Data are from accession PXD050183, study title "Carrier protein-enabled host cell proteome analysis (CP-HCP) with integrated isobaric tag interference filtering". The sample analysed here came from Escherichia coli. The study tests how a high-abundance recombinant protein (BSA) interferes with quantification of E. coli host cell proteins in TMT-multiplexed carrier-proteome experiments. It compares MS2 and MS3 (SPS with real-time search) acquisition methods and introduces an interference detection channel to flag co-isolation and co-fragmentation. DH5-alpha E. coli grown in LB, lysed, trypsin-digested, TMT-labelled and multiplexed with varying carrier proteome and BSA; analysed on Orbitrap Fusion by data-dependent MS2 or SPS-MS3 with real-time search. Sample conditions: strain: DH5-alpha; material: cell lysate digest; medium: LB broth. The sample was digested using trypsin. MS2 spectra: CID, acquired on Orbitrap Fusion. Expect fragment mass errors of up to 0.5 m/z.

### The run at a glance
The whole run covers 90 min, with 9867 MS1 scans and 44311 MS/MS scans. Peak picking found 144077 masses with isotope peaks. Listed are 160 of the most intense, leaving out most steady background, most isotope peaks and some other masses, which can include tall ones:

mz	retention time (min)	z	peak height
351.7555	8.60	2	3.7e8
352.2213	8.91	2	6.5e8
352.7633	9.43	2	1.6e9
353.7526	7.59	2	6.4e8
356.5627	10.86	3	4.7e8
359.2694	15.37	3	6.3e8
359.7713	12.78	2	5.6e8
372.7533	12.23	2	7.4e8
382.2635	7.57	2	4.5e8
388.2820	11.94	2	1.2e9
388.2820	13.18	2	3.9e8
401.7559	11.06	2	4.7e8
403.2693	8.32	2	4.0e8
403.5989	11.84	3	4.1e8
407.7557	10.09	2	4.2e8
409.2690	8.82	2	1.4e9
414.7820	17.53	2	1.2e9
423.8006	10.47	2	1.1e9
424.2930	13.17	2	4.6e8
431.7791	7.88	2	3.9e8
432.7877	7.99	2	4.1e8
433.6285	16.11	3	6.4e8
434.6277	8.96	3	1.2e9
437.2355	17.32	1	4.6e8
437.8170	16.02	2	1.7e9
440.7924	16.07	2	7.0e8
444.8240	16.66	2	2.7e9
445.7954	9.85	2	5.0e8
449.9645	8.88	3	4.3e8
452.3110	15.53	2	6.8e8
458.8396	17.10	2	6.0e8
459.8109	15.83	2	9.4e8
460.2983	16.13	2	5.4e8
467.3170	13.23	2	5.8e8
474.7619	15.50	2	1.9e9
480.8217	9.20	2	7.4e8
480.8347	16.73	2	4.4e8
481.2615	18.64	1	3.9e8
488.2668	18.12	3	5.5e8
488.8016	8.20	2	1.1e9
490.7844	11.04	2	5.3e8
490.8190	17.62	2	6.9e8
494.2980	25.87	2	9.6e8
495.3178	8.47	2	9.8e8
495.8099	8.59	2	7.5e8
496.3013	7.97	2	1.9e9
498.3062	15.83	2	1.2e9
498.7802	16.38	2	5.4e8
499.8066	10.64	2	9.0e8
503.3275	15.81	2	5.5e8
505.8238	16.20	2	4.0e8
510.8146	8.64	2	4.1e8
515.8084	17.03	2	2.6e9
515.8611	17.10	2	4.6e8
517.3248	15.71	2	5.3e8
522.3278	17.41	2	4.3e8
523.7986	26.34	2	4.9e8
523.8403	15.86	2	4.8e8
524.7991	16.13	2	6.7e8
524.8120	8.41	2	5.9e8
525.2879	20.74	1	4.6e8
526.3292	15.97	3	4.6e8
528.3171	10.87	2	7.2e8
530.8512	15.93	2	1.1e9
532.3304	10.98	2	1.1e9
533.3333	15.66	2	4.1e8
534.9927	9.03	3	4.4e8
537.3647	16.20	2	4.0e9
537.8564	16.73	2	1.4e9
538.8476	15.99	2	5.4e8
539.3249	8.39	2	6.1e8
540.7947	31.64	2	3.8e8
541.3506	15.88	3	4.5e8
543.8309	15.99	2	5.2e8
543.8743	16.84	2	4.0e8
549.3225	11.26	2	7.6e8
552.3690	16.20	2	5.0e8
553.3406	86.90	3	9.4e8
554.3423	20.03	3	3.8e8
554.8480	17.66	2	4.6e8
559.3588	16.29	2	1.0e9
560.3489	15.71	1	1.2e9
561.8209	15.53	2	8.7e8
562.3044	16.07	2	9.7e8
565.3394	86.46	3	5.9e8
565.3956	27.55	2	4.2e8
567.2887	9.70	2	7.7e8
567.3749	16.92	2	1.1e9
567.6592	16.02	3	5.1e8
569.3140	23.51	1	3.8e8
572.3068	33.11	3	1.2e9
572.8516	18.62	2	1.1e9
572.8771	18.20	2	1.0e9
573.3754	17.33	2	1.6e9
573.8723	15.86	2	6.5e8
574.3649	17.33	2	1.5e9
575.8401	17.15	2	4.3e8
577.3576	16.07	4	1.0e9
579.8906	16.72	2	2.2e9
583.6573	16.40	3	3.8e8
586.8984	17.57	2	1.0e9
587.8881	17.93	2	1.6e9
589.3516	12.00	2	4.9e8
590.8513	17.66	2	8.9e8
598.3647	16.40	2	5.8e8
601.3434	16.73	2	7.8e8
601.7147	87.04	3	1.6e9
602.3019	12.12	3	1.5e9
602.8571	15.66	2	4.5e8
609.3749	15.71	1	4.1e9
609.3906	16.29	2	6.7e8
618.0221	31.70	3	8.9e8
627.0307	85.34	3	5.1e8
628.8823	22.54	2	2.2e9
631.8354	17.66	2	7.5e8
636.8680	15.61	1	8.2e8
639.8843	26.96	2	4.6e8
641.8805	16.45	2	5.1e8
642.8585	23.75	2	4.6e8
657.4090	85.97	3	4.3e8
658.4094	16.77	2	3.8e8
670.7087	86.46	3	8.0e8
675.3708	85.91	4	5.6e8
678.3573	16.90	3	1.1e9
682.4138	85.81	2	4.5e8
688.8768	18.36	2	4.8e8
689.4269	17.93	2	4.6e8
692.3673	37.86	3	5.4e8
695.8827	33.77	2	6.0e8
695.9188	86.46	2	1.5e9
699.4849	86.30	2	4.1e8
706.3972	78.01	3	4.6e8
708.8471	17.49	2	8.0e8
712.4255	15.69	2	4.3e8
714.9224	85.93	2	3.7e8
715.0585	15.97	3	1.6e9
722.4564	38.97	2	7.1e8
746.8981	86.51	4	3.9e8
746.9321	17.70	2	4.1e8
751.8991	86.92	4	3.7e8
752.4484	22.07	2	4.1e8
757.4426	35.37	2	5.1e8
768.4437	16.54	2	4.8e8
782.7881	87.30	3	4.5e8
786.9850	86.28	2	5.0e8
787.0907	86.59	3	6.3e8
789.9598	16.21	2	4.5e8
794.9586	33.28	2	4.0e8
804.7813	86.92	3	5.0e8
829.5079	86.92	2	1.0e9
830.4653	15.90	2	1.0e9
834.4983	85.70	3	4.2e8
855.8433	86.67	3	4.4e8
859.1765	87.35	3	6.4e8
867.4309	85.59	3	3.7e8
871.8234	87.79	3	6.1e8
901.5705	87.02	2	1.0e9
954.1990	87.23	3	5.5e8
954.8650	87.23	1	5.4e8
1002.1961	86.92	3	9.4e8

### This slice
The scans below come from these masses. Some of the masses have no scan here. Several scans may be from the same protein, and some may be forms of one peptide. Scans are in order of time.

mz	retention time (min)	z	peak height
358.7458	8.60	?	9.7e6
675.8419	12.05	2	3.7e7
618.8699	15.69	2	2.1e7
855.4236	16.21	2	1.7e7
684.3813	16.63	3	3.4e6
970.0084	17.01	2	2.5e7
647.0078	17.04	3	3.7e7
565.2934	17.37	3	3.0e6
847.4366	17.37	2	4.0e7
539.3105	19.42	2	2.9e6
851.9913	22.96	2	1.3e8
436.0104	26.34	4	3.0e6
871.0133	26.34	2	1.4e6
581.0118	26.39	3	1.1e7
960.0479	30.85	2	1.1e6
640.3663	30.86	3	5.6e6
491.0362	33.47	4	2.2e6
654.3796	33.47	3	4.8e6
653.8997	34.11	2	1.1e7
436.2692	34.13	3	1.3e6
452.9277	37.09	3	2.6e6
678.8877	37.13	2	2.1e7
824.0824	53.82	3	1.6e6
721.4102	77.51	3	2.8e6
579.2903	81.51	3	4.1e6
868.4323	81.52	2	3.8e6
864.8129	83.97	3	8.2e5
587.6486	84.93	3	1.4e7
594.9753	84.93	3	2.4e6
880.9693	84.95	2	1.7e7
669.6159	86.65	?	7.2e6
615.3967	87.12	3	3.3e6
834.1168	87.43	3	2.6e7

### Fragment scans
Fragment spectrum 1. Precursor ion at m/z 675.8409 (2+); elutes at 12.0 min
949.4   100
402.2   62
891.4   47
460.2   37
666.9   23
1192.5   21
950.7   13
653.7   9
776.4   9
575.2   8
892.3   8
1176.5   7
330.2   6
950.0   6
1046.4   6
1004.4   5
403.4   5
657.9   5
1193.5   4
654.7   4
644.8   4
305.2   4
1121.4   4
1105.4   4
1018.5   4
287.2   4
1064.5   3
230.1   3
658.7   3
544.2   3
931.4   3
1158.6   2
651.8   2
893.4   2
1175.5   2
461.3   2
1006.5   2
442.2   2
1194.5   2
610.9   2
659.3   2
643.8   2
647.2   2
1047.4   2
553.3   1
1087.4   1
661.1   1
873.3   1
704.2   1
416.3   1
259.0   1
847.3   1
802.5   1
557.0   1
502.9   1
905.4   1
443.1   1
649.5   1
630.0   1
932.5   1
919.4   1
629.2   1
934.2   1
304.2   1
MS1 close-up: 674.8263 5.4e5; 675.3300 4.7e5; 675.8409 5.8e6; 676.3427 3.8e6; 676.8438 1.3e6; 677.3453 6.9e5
Best hit: [+229.1629]-GN[+0.9840]GSTEDLTAR [very strong]
Source protein: Transcription termination factor Rho (rho, P0AG32)
Assignments: 287.2 b1 | 330.2 y3-NH3 | 402.2 b2 | 460.2 y4 | 461.3 y4+i | 575.2 y5 | 666.9 prec-H2O²⁺ | 776.4 b6 | 891.4 b7 | 931.4 y9-H2O | 949.4 y9 | 1004.4 b8 | 1046.4 y10-H2O | 1047.4 y10-H2O+i | 1064.5 y10 | 1105.4 b9 | 1158.6 b10-H2O | 1176.5 b10

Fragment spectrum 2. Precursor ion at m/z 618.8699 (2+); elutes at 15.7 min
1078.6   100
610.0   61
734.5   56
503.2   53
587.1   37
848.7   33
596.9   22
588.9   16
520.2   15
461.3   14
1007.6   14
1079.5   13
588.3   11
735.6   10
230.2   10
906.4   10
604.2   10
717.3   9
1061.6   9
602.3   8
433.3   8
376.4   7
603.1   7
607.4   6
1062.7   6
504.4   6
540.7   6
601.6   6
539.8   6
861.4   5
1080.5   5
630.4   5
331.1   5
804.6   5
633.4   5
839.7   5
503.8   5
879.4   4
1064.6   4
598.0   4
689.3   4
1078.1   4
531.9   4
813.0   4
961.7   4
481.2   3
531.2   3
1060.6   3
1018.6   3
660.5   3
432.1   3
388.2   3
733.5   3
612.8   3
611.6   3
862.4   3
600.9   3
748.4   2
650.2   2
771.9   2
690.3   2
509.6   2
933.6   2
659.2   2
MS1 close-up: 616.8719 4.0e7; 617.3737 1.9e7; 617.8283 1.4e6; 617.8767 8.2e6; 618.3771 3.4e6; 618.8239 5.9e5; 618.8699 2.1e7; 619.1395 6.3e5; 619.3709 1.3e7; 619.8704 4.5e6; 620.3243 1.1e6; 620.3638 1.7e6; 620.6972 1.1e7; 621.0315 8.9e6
Best hit: [+229.1629]-TGDTISGK[+229.1629] [very strong]
Source protein: Transcription termination factor Rho (rho, P0AG32)
Assignments: 331.1 b1 | 376.4 y1 | 388.2 b2 | 433.3 y2 | 503.2 b3 | 520.2 y3 | 604.2 b4 | 610.0 prec-H2O²⁺ | 633.4 y4 | 689.3 a5 | 717.3 b5 | 734.5 y5 | 735.6 y5+i | 861.4 b7 | 862.4 b7+i | 906.4 y7

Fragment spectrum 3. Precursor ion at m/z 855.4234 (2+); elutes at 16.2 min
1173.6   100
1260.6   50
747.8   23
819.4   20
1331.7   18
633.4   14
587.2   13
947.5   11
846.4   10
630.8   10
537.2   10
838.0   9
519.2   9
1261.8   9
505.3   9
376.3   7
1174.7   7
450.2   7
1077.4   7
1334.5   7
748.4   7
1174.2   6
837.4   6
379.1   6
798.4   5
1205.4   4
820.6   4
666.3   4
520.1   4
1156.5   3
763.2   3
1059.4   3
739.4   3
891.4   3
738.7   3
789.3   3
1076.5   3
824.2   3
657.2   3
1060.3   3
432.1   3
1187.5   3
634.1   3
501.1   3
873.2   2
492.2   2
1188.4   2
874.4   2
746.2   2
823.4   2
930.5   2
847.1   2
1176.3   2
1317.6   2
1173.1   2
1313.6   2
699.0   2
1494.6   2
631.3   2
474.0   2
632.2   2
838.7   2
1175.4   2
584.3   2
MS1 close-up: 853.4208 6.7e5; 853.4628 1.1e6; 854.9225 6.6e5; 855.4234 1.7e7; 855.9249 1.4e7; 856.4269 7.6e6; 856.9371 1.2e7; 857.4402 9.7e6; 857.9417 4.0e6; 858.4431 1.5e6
Best hit: NTYASPEQWQEK[+229.1629] [very strong]
Source protein: Phosphoenolpyruvate carboxykinase (ATP) (pckA, Q8X733)
Assignments: 376.3 y1 | 379.1 b3 | 432.1 b4-H2O | 450.2 b4 | 505.3 y2 | 519.2 b5-H2O | 537.2 b5 | 587.2 y7²⁺ | 630.8 y8²⁺ | 633.4 y3 | 666.3 y9²⁺ | 747.8 y10²⁺ | 763.2 b7 | 789.3 y11-H2O²⁺ | 798.4 y11²⁺ | 819.4 y4 | 820.6 y4+i | 846.4 prec-H2O²⁺ | 891.4 b8 | 947.5 y5 | 1059.4 b9-H2O | 1076.5 y6 | 1077.4 b9 | 1156.5 y7-NH3 | 1173.6 y7 | 1187.5 b10-H2O | 1205.4 b10 | 1260.6 y8 | 1261.8 y8+i | 1313.6 y9-H2O | 1331.7 y9 | 1334.5 b11

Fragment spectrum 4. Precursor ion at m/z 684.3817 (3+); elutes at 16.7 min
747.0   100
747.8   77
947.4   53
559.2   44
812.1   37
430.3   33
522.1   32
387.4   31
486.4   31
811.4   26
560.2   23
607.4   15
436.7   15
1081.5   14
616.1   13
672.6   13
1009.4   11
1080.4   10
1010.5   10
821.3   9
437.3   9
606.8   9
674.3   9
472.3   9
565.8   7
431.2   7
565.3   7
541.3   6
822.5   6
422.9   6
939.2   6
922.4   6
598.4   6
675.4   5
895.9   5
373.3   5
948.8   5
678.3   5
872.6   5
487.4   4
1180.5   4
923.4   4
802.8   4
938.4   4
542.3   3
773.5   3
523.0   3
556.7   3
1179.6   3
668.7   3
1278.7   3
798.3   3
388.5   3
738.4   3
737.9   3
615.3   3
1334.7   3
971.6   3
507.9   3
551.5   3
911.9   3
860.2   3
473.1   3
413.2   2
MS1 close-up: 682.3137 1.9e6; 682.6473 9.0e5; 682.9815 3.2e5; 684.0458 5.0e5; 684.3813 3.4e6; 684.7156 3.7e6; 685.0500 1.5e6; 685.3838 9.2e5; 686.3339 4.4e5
Best hit: [+229.1629]-K[+229.1629]GEVVASTFDEPASR [very strong]
Source protein: Transcription termination factor Rho (rho, P0AG32)
Assignments: 387.4 b3²⁺ | 413.2 y4-NH3 | 430.3 y4 | 431.2 y4+i | 436.7 b4²⁺ | 486.4 b5²⁺ | 522.1 b6²⁺ | 559.2 y5 | 565.3 b7²⁺ | 606.8 b8-H2O²⁺ | 616.1 b8²⁺ | 674.3 y6 | 737.9 b10-H2O²⁺ | 747.0 b10²⁺ | 773.5 b3 | 811.4 b11²⁺ | 821.3 y7 | 872.6 b4 | 922.4 y8 | 923.4 y8+i | 939.2 b14²⁺ | 971.6 b5 | 1009.4 y9 | 1080.4 y10 | 1179.6 y11

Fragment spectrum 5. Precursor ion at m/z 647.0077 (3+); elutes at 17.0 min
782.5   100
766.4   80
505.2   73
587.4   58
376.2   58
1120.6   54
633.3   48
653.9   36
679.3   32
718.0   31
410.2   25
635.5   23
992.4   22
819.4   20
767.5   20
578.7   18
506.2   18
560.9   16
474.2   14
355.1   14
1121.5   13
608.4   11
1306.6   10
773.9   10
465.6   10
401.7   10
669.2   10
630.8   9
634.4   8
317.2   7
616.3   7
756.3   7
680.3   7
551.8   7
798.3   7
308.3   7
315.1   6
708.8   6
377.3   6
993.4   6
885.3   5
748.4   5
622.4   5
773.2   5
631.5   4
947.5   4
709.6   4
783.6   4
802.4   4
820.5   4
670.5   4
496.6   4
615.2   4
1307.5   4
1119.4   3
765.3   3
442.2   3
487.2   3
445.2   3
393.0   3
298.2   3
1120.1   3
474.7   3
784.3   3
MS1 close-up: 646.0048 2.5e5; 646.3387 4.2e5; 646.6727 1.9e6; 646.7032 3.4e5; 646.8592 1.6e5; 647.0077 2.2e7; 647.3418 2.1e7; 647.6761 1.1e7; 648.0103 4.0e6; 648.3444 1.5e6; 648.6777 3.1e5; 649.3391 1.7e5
Relative to scan 3, the neutral mass is about 229.17 Da heavier. Shared peaks include scan 3's y1, y2, y3, y4, y5, y7²⁺, y8²⁺ and y11²⁺. Shifted by that mass: that scan's b3 to 608.4, b4 to 679.3, b5 to 766.4, b7 to 992.4, b8 to 1120.6.
Best hit: [+229.1629]-NTYASPEQWQEK[+229.1629] [very strong]
Source protein: Phosphoenolpyruvate carboxykinase (ATP) (pckA, Q8X733)
Assignments: 317.2 y3²⁺ | 376.2 y1 | 377.3 y1+i | 410.2 y4²⁺ | 445.2 b2 | 474.2 y5²⁺ | 505.2 y2 | 506.2 y2+i | 551.8 b8-H2O²⁺ | 560.9 b8²⁺ | 578.7 y7-NH3²⁺ or y7-H2O²⁺ | 587.4 y7²⁺ | 608.4 b3 | 630.8 y8²⁺ | 633.3 y3 | 634.4 y3+i | 653.9 b9²⁺ | 679.3 b4 | 680.3 b4+i | 708.8 b10-H2O²⁺ | 718.0 b10²⁺ | 766.4 b5 | 767.5 b5+i | 782.5 b11²⁺ | 798.3 y11²⁺ | 802.4 y4-NH3 | 819.4 y4 | 820.5 y4+i | 947.5 y5 | 992.4 b7 | 993.4 b7+i | 1120.6 b8 | 1121.5 b8+i | 1306.6 b9 | 1307.5 b9+i

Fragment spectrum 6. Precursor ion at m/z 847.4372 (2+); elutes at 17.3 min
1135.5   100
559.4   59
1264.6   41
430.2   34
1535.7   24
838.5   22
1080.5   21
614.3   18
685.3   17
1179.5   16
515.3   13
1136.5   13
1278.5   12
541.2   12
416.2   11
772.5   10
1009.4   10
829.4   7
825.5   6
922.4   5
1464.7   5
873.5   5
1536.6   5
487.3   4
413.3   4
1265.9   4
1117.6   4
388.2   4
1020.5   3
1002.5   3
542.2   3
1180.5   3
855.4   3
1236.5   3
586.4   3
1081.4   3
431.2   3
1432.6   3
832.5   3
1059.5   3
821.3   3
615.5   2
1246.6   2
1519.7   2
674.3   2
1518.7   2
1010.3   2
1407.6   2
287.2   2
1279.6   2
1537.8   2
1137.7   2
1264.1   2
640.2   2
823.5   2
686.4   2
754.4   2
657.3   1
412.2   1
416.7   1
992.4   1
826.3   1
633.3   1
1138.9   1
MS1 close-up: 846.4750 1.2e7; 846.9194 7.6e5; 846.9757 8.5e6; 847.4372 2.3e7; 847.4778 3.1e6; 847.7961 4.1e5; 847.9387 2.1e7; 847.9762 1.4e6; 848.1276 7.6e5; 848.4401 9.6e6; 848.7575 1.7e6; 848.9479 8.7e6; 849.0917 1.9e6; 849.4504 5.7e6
Relative to scan 4, the neutral mass is about 357.26 Da lighter. Shared peaks include scan 4's y4, y5, y6, y7, y8, y9, y10 and y11. Moved by the same mass: that scan's b3 to 416.2 (b2 here), b4 to 515.3 (b3 here), b5 to 614.3 (b4 here).
Best hit: [+229.1629]-GEVVASTFDEPASR [very strong]
Source protein: Transcription termination factor Rho (rho, P0AG32)
Assignments: 287.2 b1 | 388.2 a2 | 412.2 y4-H2O | 413.3 y4-NH3 | 416.2 b2 | 430.2 y4 | 431.2 y4+i | 487.3 a3 | 515.3 b3 | 541.2 y5-H2O or y10²⁺ | 559.4 y5 | 586.4 a4 | 614.3 b4 | 615.5 b4+i | 674.3 y6 | 685.3 b5 | 686.4 b5+i | 754.4 b6-H2O | 772.5 b6 | 821.3 y7 | 838.5 prec-H2O²⁺ | 855.4 b7-H2O | 873.5 b7 | 922.4 y8 | 1002.5 b8-H2O | 1009.4 y9 | 1010.3 y9+i | 1020.5 b8 | 1080.5 y10 | 1081.4 y10+i | 1117.6 b9-H2O | 1135.5 b9 | 1136.5 b9+i | 1179.5 y11 | 1180.5 y11+i | 1236.5 a10 | 1246.6 b10-H2O | 1264.6 b10 | 1278.5 y12 | 1279.6 y12+i | 1407.6 y13 | 1432.6 b12 | 1519.7 b13

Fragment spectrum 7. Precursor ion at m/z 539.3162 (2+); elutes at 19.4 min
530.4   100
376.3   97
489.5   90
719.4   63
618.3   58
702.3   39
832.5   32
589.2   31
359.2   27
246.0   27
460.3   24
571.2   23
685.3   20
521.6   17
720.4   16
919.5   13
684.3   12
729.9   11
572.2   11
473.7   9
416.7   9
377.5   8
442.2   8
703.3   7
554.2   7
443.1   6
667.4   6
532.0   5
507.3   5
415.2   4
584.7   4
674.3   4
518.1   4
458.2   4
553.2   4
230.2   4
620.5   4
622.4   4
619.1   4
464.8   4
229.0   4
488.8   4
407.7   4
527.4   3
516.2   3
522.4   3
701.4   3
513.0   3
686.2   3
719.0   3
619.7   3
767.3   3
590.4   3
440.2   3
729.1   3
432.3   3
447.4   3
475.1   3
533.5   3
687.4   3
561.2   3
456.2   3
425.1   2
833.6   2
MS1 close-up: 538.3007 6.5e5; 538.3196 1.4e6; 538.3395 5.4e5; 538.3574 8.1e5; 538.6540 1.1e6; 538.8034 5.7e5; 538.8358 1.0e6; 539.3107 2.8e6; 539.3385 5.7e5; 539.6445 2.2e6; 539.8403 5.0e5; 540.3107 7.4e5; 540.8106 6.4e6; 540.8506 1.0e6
Best hit: MNLTELK[+229.1629] [very strong]
Source protein: Transcription termination factor Rho (rho, P0AG32)
Assignments: 229.0 b2-NH3 | 246.0 b2 | 359.2 b3 | 376.3 y1 | 377.5 y1+i | 416.7 y5²⁺ | 442.2 b4-H2O | 460.3 b4 | 473.7 y6²⁺ | 489.5 y2 | 530.4 prec-H2O²⁺ | 571.2 b5-H2O | 589.2 b5 | 590.4 b5+i | 618.3 y3 | 619.1 y3+i | 674.3 a6 | 684.3 b6-H2O | 685.3 b6-NH3 | 686.2 b6-NH3+i | 701.4 y4-H2O | 702.3 b6 | 703.3 b6+i | 719.4 y4 | 720.4 y4+i | 832.5 y5 | 833.6 y5+i

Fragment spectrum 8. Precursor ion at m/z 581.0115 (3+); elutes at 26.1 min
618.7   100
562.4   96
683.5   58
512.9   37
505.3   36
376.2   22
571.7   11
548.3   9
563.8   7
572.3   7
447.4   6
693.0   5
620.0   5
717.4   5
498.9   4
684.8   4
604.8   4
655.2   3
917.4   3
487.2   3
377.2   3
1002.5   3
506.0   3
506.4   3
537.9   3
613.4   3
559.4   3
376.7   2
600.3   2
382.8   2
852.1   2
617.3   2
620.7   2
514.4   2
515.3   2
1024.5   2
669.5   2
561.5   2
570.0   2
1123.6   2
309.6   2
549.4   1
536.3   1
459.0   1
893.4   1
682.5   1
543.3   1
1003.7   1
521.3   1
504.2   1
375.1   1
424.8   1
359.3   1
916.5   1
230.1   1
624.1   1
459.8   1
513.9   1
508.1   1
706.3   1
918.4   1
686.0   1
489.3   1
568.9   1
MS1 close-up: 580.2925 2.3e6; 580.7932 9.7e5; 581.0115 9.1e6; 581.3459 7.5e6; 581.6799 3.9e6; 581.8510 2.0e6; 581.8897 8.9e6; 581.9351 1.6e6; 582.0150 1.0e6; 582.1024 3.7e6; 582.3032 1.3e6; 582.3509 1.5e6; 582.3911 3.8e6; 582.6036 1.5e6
Best hit: [+229.1629]-HVQVAEMVIEK[+229.1629] [very strong]
Source protein: Transcription termination factor Rho (rho, P0AG32)
Assignments: 376.2 y1 | 382.8 b5²⁺ | 447.4 b6²⁺ | 487.2 y2-H2O | 505.3 y2 | 512.9 b7²⁺ | 562.4 b8²⁺ | 600.3 y3-H2O | 618.7 b9²⁺ | 683.5 b10²⁺ | 717.4 y4

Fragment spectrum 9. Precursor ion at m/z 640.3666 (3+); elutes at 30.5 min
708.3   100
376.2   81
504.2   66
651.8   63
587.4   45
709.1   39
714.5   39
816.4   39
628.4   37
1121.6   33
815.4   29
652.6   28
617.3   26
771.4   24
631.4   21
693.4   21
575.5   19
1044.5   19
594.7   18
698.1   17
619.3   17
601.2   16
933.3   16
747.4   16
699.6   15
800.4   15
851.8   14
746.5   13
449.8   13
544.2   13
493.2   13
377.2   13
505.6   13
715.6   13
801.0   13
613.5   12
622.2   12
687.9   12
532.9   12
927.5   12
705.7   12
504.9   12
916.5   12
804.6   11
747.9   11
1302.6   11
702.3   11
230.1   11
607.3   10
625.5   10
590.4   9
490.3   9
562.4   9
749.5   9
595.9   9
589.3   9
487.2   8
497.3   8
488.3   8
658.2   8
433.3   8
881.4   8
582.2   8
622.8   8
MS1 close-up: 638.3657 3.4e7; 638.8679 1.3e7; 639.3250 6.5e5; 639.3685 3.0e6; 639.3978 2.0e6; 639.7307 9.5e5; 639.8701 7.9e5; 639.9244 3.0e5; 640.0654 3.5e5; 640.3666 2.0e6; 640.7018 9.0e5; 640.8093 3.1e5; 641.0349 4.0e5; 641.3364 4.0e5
Best hit: [+229.1629]-EELLTTQEELQK[+229.1629] [very strong]
Source protein: Transcription termination factor Rho (rho, P0AG32)
Assignments: 376.2 y1 | 377.2 y1+i | 449.8 b6-H2O²⁺ | 487.2 y2-NH3 | 493.2 y6-H2O²⁺ | 504.2 y2 | 587.4 b8²⁺ | 601.2 b3 | 617.3 y3 | 651.8 b9²⁺ | 708.3 b10²⁺ | 714.5 b4 | 715.6 b4+i | 746.5 y4 | 815.4 b5 | 916.5 b6 | 1044.5 b7 | 1302.6 b9

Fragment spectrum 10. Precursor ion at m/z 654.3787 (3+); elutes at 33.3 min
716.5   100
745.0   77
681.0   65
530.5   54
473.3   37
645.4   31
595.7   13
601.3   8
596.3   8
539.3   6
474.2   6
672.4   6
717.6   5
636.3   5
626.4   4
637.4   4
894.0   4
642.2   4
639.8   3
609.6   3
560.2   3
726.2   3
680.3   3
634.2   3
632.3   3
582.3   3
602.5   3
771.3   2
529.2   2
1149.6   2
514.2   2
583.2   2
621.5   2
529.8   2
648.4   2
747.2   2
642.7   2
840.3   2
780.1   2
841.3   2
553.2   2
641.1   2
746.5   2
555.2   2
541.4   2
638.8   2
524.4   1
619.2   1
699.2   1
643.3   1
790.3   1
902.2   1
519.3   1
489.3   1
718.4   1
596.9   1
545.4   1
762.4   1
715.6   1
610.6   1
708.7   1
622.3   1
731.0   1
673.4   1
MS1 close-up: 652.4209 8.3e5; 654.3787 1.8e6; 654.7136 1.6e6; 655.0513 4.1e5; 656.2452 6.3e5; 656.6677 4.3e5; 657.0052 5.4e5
Best hit: [+229.1629]-YTDTPAGAALVAAGPK[+229.1629] [very strong]
Source protein: Phosphoenolpyruvate carboxykinase (ATP) (pckA, Q8X733)
Assignments: 473.3 y2 | 474.2 y2+i | 530.5 y3 or b9-H2O²⁺ | 539.3 b9²⁺ | 595.7 b10²⁺ | 601.3 y4 | 602.5 y4+i | 626.4 y12²⁺ | 636.3 b11-H2O²⁺ | 645.4 b11²⁺ | 672.4 y5 | 673.4 y5+i | 681.0 b12²⁺ | 716.5 b13²⁺ | 745.0 b14²⁺ | 771.3 y6

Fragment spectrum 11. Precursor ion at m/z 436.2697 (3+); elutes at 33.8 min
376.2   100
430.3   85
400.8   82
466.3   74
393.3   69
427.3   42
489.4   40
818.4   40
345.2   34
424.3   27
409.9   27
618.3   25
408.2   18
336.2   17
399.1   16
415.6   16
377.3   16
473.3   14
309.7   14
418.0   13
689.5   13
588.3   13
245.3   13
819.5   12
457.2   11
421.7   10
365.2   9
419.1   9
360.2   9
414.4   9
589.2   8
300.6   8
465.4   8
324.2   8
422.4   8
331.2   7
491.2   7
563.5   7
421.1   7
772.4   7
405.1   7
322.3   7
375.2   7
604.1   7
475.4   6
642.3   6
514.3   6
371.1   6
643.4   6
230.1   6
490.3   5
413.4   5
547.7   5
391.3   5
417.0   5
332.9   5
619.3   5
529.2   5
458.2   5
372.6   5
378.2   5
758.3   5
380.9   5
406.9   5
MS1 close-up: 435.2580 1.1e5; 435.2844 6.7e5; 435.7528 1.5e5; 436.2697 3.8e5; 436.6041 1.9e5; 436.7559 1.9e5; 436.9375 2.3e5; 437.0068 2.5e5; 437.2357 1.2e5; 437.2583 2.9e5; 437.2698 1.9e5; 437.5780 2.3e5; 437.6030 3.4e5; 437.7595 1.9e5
Against scan 7, the neutral mass is about 229.17 Da heavier. Shared peaks include that scan's y1, y2 and y3. Moved by the same mass: scan 7's b2 to 475.4, b3 to 588.3, b4 to 689.5, b5 to 818.4.
Best hit: [+229.1629]-MNLTELK[+229.1629] [very strong]
Source protein: Transcription termination factor Rho (rho, P0AG32)
Assignments: 245.3 y2²⁺ | 309.7 y3²⁺ | 336.2 b4-H2O²⁺ | 345.2 b4²⁺ | 360.2 y4²⁺ | 376.2 y1 | 377.3 y1+i | 400.8 b5-H2O²⁺ | 409.9 b5²⁺ | 430.3 prec-H2O³⁺ | 457.2 b2-H2O or b6-H2O²⁺ | 466.3 b6²⁺ | 475.4 b2 | 489.4 y2 | 490.3 y2+i | 588.3 b3 | 618.3 y3 | 619.3 y3+i | 689.5 b4 | 818.4 b5 | 819.5 b5+i

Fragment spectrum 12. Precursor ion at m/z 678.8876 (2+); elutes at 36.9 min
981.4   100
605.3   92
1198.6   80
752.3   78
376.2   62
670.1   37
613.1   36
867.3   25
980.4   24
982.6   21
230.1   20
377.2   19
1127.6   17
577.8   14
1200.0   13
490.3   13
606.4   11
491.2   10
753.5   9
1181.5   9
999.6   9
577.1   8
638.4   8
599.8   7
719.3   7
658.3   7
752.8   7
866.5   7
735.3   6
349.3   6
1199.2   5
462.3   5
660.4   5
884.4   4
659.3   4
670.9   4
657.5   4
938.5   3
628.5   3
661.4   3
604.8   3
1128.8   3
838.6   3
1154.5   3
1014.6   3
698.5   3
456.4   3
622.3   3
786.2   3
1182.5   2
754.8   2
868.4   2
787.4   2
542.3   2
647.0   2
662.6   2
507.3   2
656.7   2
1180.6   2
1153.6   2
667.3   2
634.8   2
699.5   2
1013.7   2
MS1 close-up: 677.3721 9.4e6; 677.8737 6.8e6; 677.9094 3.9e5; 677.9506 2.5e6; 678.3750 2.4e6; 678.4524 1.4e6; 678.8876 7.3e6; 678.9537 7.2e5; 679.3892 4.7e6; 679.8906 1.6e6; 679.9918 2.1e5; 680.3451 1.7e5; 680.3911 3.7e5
Best hit: [+229.1629]-FIDNFDK[+229.1629] [very strong]
Source protein: Phosphoenolpyruvate carboxykinase (ATP) (pckA, Q8X733)
Assignments: 349.3 a1 | 376.2 y1 | 377.2 b1 | 462.3 a2 | 490.3 b2 | 491.2 y2 | 605.3 b3 | 606.4 b3+i | 638.4 y3 | 670.1 prec-H2O²⁺ | 719.3 b4 | 735.3 y4-NH3 | 752.3 y4 | 866.5 b5 | 867.3 y5 | 868.4 y5+i | 980.4 y6 | 981.4 b6 | 982.6 b6+i

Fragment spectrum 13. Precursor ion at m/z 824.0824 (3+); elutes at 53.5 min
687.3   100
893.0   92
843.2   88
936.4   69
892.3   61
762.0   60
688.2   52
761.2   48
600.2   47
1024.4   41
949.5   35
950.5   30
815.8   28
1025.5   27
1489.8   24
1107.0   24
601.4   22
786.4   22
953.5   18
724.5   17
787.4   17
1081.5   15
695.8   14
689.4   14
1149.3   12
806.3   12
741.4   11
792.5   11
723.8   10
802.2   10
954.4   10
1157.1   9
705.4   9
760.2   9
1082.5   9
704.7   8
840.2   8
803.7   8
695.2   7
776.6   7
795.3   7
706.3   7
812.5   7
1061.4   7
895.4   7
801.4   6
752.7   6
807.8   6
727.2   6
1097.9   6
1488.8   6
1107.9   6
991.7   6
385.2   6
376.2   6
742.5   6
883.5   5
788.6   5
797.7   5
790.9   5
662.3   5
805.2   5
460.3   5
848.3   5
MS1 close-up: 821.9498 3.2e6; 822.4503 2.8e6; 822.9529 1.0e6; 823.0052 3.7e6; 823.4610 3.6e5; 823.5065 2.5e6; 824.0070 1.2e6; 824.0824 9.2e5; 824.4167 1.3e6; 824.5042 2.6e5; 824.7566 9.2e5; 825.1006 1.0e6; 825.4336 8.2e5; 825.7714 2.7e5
Best hit: [+229.1629]-SADSSYLAGPDDIYVSPSQIR [strong]
Source protein: Transcription termination factor Rho (rho, P0AG32)
Assignments: 600.2 y5 | 601.4 y5+i | 687.3 y6 | 688.2 y6+i | 695.8 b12-H2O²⁺ or y12²⁺ | 704.7 b12²⁺ | 723.8 y13²⁺ | 761.2 b13²⁺ | 786.4 y7 | 815.8 y15²⁺ | 840.2 b6 | 843.2 b14²⁺ | 883.5 b15-H2O²⁺ | 892.3 b15²⁺ | 936.4 b16²⁺ | 949.5 y8 | 953.5 b7 | 954.4 b7+i | 1024.4 b8 | 1025.5 b8+i | 1081.5 b9 | 1082.5 b9+i

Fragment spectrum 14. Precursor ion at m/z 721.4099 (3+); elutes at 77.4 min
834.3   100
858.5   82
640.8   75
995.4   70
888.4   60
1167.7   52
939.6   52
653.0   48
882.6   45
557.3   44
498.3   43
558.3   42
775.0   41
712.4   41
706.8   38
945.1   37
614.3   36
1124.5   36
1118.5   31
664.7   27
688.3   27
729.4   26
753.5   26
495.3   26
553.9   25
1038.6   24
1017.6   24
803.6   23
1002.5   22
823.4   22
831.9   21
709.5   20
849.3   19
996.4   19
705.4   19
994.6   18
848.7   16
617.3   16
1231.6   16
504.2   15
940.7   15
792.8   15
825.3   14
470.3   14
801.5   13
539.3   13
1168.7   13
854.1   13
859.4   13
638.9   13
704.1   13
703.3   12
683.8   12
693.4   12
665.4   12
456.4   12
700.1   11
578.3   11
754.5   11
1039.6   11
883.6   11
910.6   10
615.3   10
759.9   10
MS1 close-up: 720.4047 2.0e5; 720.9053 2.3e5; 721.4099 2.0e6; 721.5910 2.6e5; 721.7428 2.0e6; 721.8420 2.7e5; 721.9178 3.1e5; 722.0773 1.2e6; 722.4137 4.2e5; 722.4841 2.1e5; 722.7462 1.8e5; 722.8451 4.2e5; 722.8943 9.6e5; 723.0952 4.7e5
Best hit: [+229.1629]-LLTPVEGVEHEDNLIVR [very strong]
Source protein: 4-diphosphocytidyl-2-C-methyl-D-erythritol kinase (ispE, P62616)
Assignments: 498.3 y8²⁺ | 539.3 b3-H2O | 557.3 b3 | 614.3 y5 | 615.3 y5+i | 640.8 y11²⁺ | 653.0 b10²⁺ | 705.4 y12²⁺ | 729.4 y6 | 753.5 b5 | 754.5 b5+i | 775.0 b12²⁺ | 803.6 y14²⁺ | 831.9 b13²⁺ | 854.1 y15²⁺ | 858.5 y7 | 859.4 y7+i | 882.6 b6 | 883.6 b6+i | 888.4 b14²⁺ | 910.6 y16²⁺ | 939.6 b7 | 940.7 b7+i | 945.1 b15²⁺ | 994.6 b16²⁺ | 995.4 y8 | 996.4 y8+i | 1038.6 b8 | 1039.6 b8+i | 1124.5 y9 | 1167.7 b9 | 1168.7 b9+i

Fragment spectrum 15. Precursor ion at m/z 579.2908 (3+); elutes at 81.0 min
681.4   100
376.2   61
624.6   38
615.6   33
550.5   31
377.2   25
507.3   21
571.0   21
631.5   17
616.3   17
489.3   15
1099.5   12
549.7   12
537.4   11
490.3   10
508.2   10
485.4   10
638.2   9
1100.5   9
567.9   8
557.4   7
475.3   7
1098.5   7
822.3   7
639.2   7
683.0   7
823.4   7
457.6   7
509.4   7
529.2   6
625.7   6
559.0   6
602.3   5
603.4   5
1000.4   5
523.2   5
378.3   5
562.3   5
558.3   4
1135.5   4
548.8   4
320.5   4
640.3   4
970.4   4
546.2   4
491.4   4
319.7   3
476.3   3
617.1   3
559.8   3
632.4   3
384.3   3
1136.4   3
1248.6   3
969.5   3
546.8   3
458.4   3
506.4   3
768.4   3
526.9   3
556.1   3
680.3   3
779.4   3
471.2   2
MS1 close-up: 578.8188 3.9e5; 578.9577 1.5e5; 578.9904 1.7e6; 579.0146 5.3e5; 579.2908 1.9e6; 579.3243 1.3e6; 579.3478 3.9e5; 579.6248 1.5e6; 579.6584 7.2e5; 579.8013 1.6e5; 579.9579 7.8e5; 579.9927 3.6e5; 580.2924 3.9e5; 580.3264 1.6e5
Best hit: [+229.1629]-TNDDFFEMMK[+229.1629] [very strong]
Source protein: Transcription termination factor Rho (rho, P0AG32)
Assignments: 319.7 y3²⁺ | 376.2 y1 | 457.6 y5²⁺ | 485.4 b6²⁺ | 489.3 y2-H2O | 507.3 y2 | 549.7 b7²⁺ | 615.6 b8²⁺ | 638.2 y3 | 822.3 b5 | 969.5 b6 | 1098.5 b7

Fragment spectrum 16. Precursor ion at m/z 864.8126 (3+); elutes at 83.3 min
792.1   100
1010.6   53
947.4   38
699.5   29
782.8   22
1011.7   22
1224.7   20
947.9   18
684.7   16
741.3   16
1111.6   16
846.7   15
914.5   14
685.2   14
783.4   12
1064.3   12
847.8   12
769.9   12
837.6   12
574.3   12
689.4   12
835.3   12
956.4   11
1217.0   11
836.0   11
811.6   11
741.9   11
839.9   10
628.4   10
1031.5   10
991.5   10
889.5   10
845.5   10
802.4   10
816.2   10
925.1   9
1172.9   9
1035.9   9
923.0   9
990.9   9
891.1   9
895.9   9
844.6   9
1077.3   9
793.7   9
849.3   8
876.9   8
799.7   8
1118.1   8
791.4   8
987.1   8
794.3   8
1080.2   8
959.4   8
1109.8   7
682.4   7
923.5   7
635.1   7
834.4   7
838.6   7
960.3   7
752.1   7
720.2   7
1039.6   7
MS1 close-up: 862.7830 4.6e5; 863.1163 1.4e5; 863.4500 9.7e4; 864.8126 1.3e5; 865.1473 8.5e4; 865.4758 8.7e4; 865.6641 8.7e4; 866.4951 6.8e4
Best hit: [+229.1629]-GHAAFAEGVGEILTPVDPPEK[+229.1629] [strong]
Source protein: 4-diphosphocytidyl-2-C-methyl-D-erythritol kinase (ispE, P62616)
Assignments: 628.4 b11²⁺ | 682.4 y4-NH3 | 685.2 b12²⁺ | 699.5 y4 | 741.3 b13²⁺ | 792.1 b14²⁺ | 947.4 b17²⁺ | 987.1 b18-H2O²⁺ | 1010.6 y7 | 1011.7 y7+i | 1111.6 y8 | 1224.7 y9

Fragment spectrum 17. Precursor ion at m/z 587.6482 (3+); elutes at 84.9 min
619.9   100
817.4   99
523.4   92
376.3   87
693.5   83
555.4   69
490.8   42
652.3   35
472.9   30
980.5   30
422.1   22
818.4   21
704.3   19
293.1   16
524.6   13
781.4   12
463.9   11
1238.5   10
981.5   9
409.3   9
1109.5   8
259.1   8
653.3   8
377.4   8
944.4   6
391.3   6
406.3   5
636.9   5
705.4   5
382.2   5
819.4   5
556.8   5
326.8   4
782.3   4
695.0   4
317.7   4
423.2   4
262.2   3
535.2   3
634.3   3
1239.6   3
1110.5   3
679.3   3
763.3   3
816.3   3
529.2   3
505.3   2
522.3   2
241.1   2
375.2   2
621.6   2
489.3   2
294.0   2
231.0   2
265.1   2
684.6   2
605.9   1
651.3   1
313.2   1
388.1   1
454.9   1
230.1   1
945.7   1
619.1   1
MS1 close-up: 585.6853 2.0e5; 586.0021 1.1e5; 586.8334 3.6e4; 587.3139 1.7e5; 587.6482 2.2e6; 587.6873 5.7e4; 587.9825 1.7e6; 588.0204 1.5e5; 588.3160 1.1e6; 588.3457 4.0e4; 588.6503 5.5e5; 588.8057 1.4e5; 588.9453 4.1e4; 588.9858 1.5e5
Best hit: [+229.1629]-MDEVIYEEFK[+229.1629] [very strong]
Source protein: Transcription termination factor Rho (rho, P0AG32)
Assignments: 262.2 y2²⁺ | 326.8 y3²⁺ | 376.3 y1 | 377.4 y1+i | 391.3 y4²⁺ | 409.3 b5²⁺ | 463.9 y5-H2O²⁺ | 472.9 y5²⁺ | 490.8 b6²⁺ | 505.3 y2-H2O | 523.4 y2 | 524.6 y2+i | 529.2 y6²⁺ | 555.4 b7²⁺ | 619.9 b8²⁺ | 652.3 y3 | 653.3 y3+i | 693.5 b9²⁺ | 704.3 b4 | 705.4 b4+i | 763.3 y4-H2O | 781.4 y4 | 782.3 y4+i | 817.4 b5 | 818.4 b5+i | 944.4 y5 | 980.5 b6 | 981.5 b6+i | 1109.5 b7 | 1110.5 b7+i | 1238.5 b8 | 1239.6 b8+i

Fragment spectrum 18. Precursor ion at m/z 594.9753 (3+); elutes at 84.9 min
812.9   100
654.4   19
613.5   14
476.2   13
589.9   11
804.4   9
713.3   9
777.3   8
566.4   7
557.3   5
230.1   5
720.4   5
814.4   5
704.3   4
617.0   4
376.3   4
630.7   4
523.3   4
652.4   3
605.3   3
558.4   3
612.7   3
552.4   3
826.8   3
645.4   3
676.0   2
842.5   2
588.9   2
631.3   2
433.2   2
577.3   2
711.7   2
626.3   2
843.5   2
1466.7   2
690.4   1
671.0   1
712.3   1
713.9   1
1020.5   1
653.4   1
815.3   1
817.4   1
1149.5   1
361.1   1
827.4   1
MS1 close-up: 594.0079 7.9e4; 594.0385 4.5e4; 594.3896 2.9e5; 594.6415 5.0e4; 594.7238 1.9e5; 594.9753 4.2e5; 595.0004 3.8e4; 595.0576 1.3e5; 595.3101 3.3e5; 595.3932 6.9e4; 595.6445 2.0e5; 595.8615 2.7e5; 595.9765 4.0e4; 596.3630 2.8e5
Compared with scan 17, this peptide measures about 21.98 Da heavier. Recurring here: scan 17's b4, b5, y1, y2 and y3. Shifted by that mass, divided by the ion's charge: scan 17's b7²⁺ to 566.4, b8²⁺ to 630.7.
Best hit: [+229.1629]-MDEVIYEEFK[+229.1629] and a sodium ion in place of a proton (+21.982 Da), position not fixed by the fragments [strong]
Source protein: Transcription termination factor Rho (rho, P0AG32)
Assignments: 376.3 y1 | 476.2 b2 | 523.3 y2 | 557.3 b7-H2O²⁺ | 566.4 b7²⁺ | 588.9 prec-H2O³⁺ | 589.9 y7²⁺ | 605.3 b3 | 630.7 b8²⁺ | 645.4 y8-H2O²⁺ | 652.4 y3 | 653.4 y3+i | 654.4 y8²⁺ | 704.3 b4 | 817.4 b5

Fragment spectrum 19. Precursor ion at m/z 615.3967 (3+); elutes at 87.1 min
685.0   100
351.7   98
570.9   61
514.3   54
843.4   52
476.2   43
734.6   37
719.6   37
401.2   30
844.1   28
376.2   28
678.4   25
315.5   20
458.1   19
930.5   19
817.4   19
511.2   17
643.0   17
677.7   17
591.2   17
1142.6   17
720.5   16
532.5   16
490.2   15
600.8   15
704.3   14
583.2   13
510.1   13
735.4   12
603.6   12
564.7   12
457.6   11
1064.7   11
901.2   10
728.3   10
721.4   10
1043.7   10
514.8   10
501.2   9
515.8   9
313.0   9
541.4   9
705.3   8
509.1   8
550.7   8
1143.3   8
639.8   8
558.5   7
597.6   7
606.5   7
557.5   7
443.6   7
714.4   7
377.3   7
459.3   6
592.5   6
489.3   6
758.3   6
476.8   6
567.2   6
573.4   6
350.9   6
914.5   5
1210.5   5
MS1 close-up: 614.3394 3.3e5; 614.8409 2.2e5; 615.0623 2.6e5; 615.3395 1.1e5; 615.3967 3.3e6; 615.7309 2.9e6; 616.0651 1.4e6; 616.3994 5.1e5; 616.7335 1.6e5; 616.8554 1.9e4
Best hit: [+229.1629]-K[+229.1629]DVIILLDSITR [very strong]
Source protein: Transcription termination factor Rho (rho, P0AG32)
Assignments: 351.7 b2²⁺ | 401.2 b3²⁺ | 458.1 y4-H2O or b4²⁺ | 476.2 y4 | 514.3 b5²⁺ | 570.9 b6²⁺ | 591.2 y5 | 685.0 b8²⁺ | 704.3 y6 | 719.6 b9-H2O²⁺ | 728.3 b9²⁺ | 817.4 y7 | 914.5 b4 | 930.5 y8 | 1043.7 y9 | 1142.6 y10

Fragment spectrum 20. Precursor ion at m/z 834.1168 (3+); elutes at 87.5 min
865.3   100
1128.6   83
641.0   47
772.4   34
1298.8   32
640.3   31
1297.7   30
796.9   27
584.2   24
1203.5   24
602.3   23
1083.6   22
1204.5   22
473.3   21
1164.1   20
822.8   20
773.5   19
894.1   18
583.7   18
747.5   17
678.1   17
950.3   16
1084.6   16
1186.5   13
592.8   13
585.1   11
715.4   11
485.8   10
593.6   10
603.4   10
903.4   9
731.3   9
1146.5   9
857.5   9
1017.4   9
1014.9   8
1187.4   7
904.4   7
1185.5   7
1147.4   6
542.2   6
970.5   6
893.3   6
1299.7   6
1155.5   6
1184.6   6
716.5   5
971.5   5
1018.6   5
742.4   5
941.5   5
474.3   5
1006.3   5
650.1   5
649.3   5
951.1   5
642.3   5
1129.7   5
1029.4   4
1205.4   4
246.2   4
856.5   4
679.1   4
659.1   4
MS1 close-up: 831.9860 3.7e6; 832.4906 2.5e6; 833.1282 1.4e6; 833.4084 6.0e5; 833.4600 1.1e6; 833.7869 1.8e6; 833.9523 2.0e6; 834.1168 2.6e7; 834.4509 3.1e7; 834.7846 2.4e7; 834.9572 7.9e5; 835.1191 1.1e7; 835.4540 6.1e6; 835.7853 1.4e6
Best hit: [+229.1629]-NTPVSELITLGENMGLENLAR [very strong]
Source protein: Transcription termination factor Rho (rho, P0AG32)
Assignments: 246.2 y2 | 473.3 y4 | 474.3 y4+i | 485.8 b7²⁺ | 542.2 b3 | 584.2 y5-H2O | 585.1 y5-H2O+i | 592.8 b9²⁺ | 602.3 y5 | 603.4 y5+i | 640.3 b10-H2O²⁺ | 649.3 b10²⁺ | 659.1 y12²⁺ | 678.1 b11²⁺ | 715.4 y6 | 716.5 y6+i | 742.4 b12²⁺ | 772.4 y7 | 773.5 y7+i | 822.8 y15²⁺ | 857.5 b6 | 865.3 b14²⁺ | 903.4 y8 | 950.3 b16²⁺ | 970.5 b7 | 1014.9 b17²⁺ | 1017.4 y9 | 1018.6 y9+i | 1083.6 b8 | 1084.6 b8+i | 1128.6 b19²⁺ | 1146.5 y10 | 1147.4 y10+i | 1164.1 b20²⁺ | 1184.6 b9 | 1185.5 y11-H2O | 1186.5 y11-NH3 | 1187.4 y11-NH3+i | 1203.5 y11 | 1204.5 y11+i | 1297.7 b10

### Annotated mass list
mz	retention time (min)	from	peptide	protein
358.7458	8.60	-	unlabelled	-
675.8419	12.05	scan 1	[+229.1629]-GN[+0.9840]GSTEDLTAR	rho
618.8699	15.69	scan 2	[+229.1629]-TGDTISGK[+229.1629]	rho
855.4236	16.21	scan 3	NTYASPEQWQEK[+229.1629]	pckA
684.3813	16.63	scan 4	[+229.1629]-K[+229.1629]GEVVASTFDEPASR	rho
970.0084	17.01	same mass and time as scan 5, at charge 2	[+229.1629]-NTYASPEQWQEK[+229.1629]	pckA
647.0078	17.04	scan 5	[+229.1629]-NTYASPEQWQEK[+229.1629]	pckA
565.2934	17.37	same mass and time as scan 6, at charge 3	[+229.1629]-GEVVASTFDEPASR	rho
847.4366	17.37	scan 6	[+229.1629]-GEVVASTFDEPASR	rho
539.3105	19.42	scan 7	MNLTELK[+229.1629]	rho
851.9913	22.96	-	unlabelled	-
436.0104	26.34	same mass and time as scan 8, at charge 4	[+229.1629]-HVQVAEMVIEK[+229.1629]	rho
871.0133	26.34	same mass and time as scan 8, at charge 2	[+229.1629]-HVQVAEMVIEK[+229.1629]	rho
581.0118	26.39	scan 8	[+229.1629]-HVQVAEMVIEK[+229.1629]	rho
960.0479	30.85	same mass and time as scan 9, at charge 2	[+229.1629]-EELLTTQEELQK[+229.1629]	rho
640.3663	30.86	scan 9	[+229.1629]-EELLTTQEELQK[+229.1629]	rho
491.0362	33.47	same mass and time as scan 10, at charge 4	[+229.1629]-YTDTPAGAALVAAGPK[+229.1629]	pckA
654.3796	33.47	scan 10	[+229.1629]-YTDTPAGAALVAAGPK[+229.1629]	pckA
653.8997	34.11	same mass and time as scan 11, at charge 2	[+229.1629]-MNLTELK[+229.1629]	rho
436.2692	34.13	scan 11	[+229.1629]-MNLTELK[+229.1629]	rho
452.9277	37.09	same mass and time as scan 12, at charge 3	[+229.1629]-FIDNFDK[+229.1629]	pckA
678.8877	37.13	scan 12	[+229.1629]-FIDNFDK[+229.1629]	pckA
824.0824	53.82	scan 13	[+229.1629]-SADSSYLAGPDDIYVSPSQIR	rho
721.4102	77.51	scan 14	[+229.1629]-LLTPVEGVEHEDNLIVR	ispE
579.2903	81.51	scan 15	[+229.1629]-TNDDFFEMMK[+229.1629]	rho
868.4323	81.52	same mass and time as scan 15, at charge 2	[+229.1629]-TNDDFFEMMK[+229.1629]	rho
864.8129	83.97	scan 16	[+229.1629]-GHAAFAEGVGEILTPVDPPEK[+229.1629]	ispE
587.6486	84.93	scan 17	[+229.1629]-MDEVIYEEFK[+229.1629]	rho
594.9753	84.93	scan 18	[+229.1629]-MDEVIYEEFK[+229.1629] plus a sodium ion in place of a proton (+21.982 Da), site not determined	rho
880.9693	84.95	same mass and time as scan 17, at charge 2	[+229.1629]-MDEVIYEEFK[+229.1629]	rho
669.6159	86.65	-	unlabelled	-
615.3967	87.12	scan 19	[+229.1629]-K[+229.1629]DVIILLDSITR	rho
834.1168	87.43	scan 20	[+229.1629]-NTPVSELITLGENMGLENLAR	rho

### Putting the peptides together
- Scans 1, 2, 4, 6, 7, 8, 9, 11, 13, 15, 17, 18, 19 and 20: 12 peptides of Transcription termination factor Rho (rho, P0AG32). These scans cover residues 1-28, 67-87, 93-100, 150-160, 224-249, 258-269, 327-336, 368-379 and 408-417 of its 419 residues.
- Scans 3, 5, 10 and 12: 3 peptides of Phosphoenolpyruvate carboxykinase (ATP) (pckA, Q8X733). These scans cover residues 498-509 and 517-539 of its 540 residues.
- Scans 14 and 16: 2 peptides of 4-diphosphocytidyl-2-C-methyl-D-erythritol kinase (ispE, P62616). These scans cover residues 53-69 and 148-168 of its 283 residues.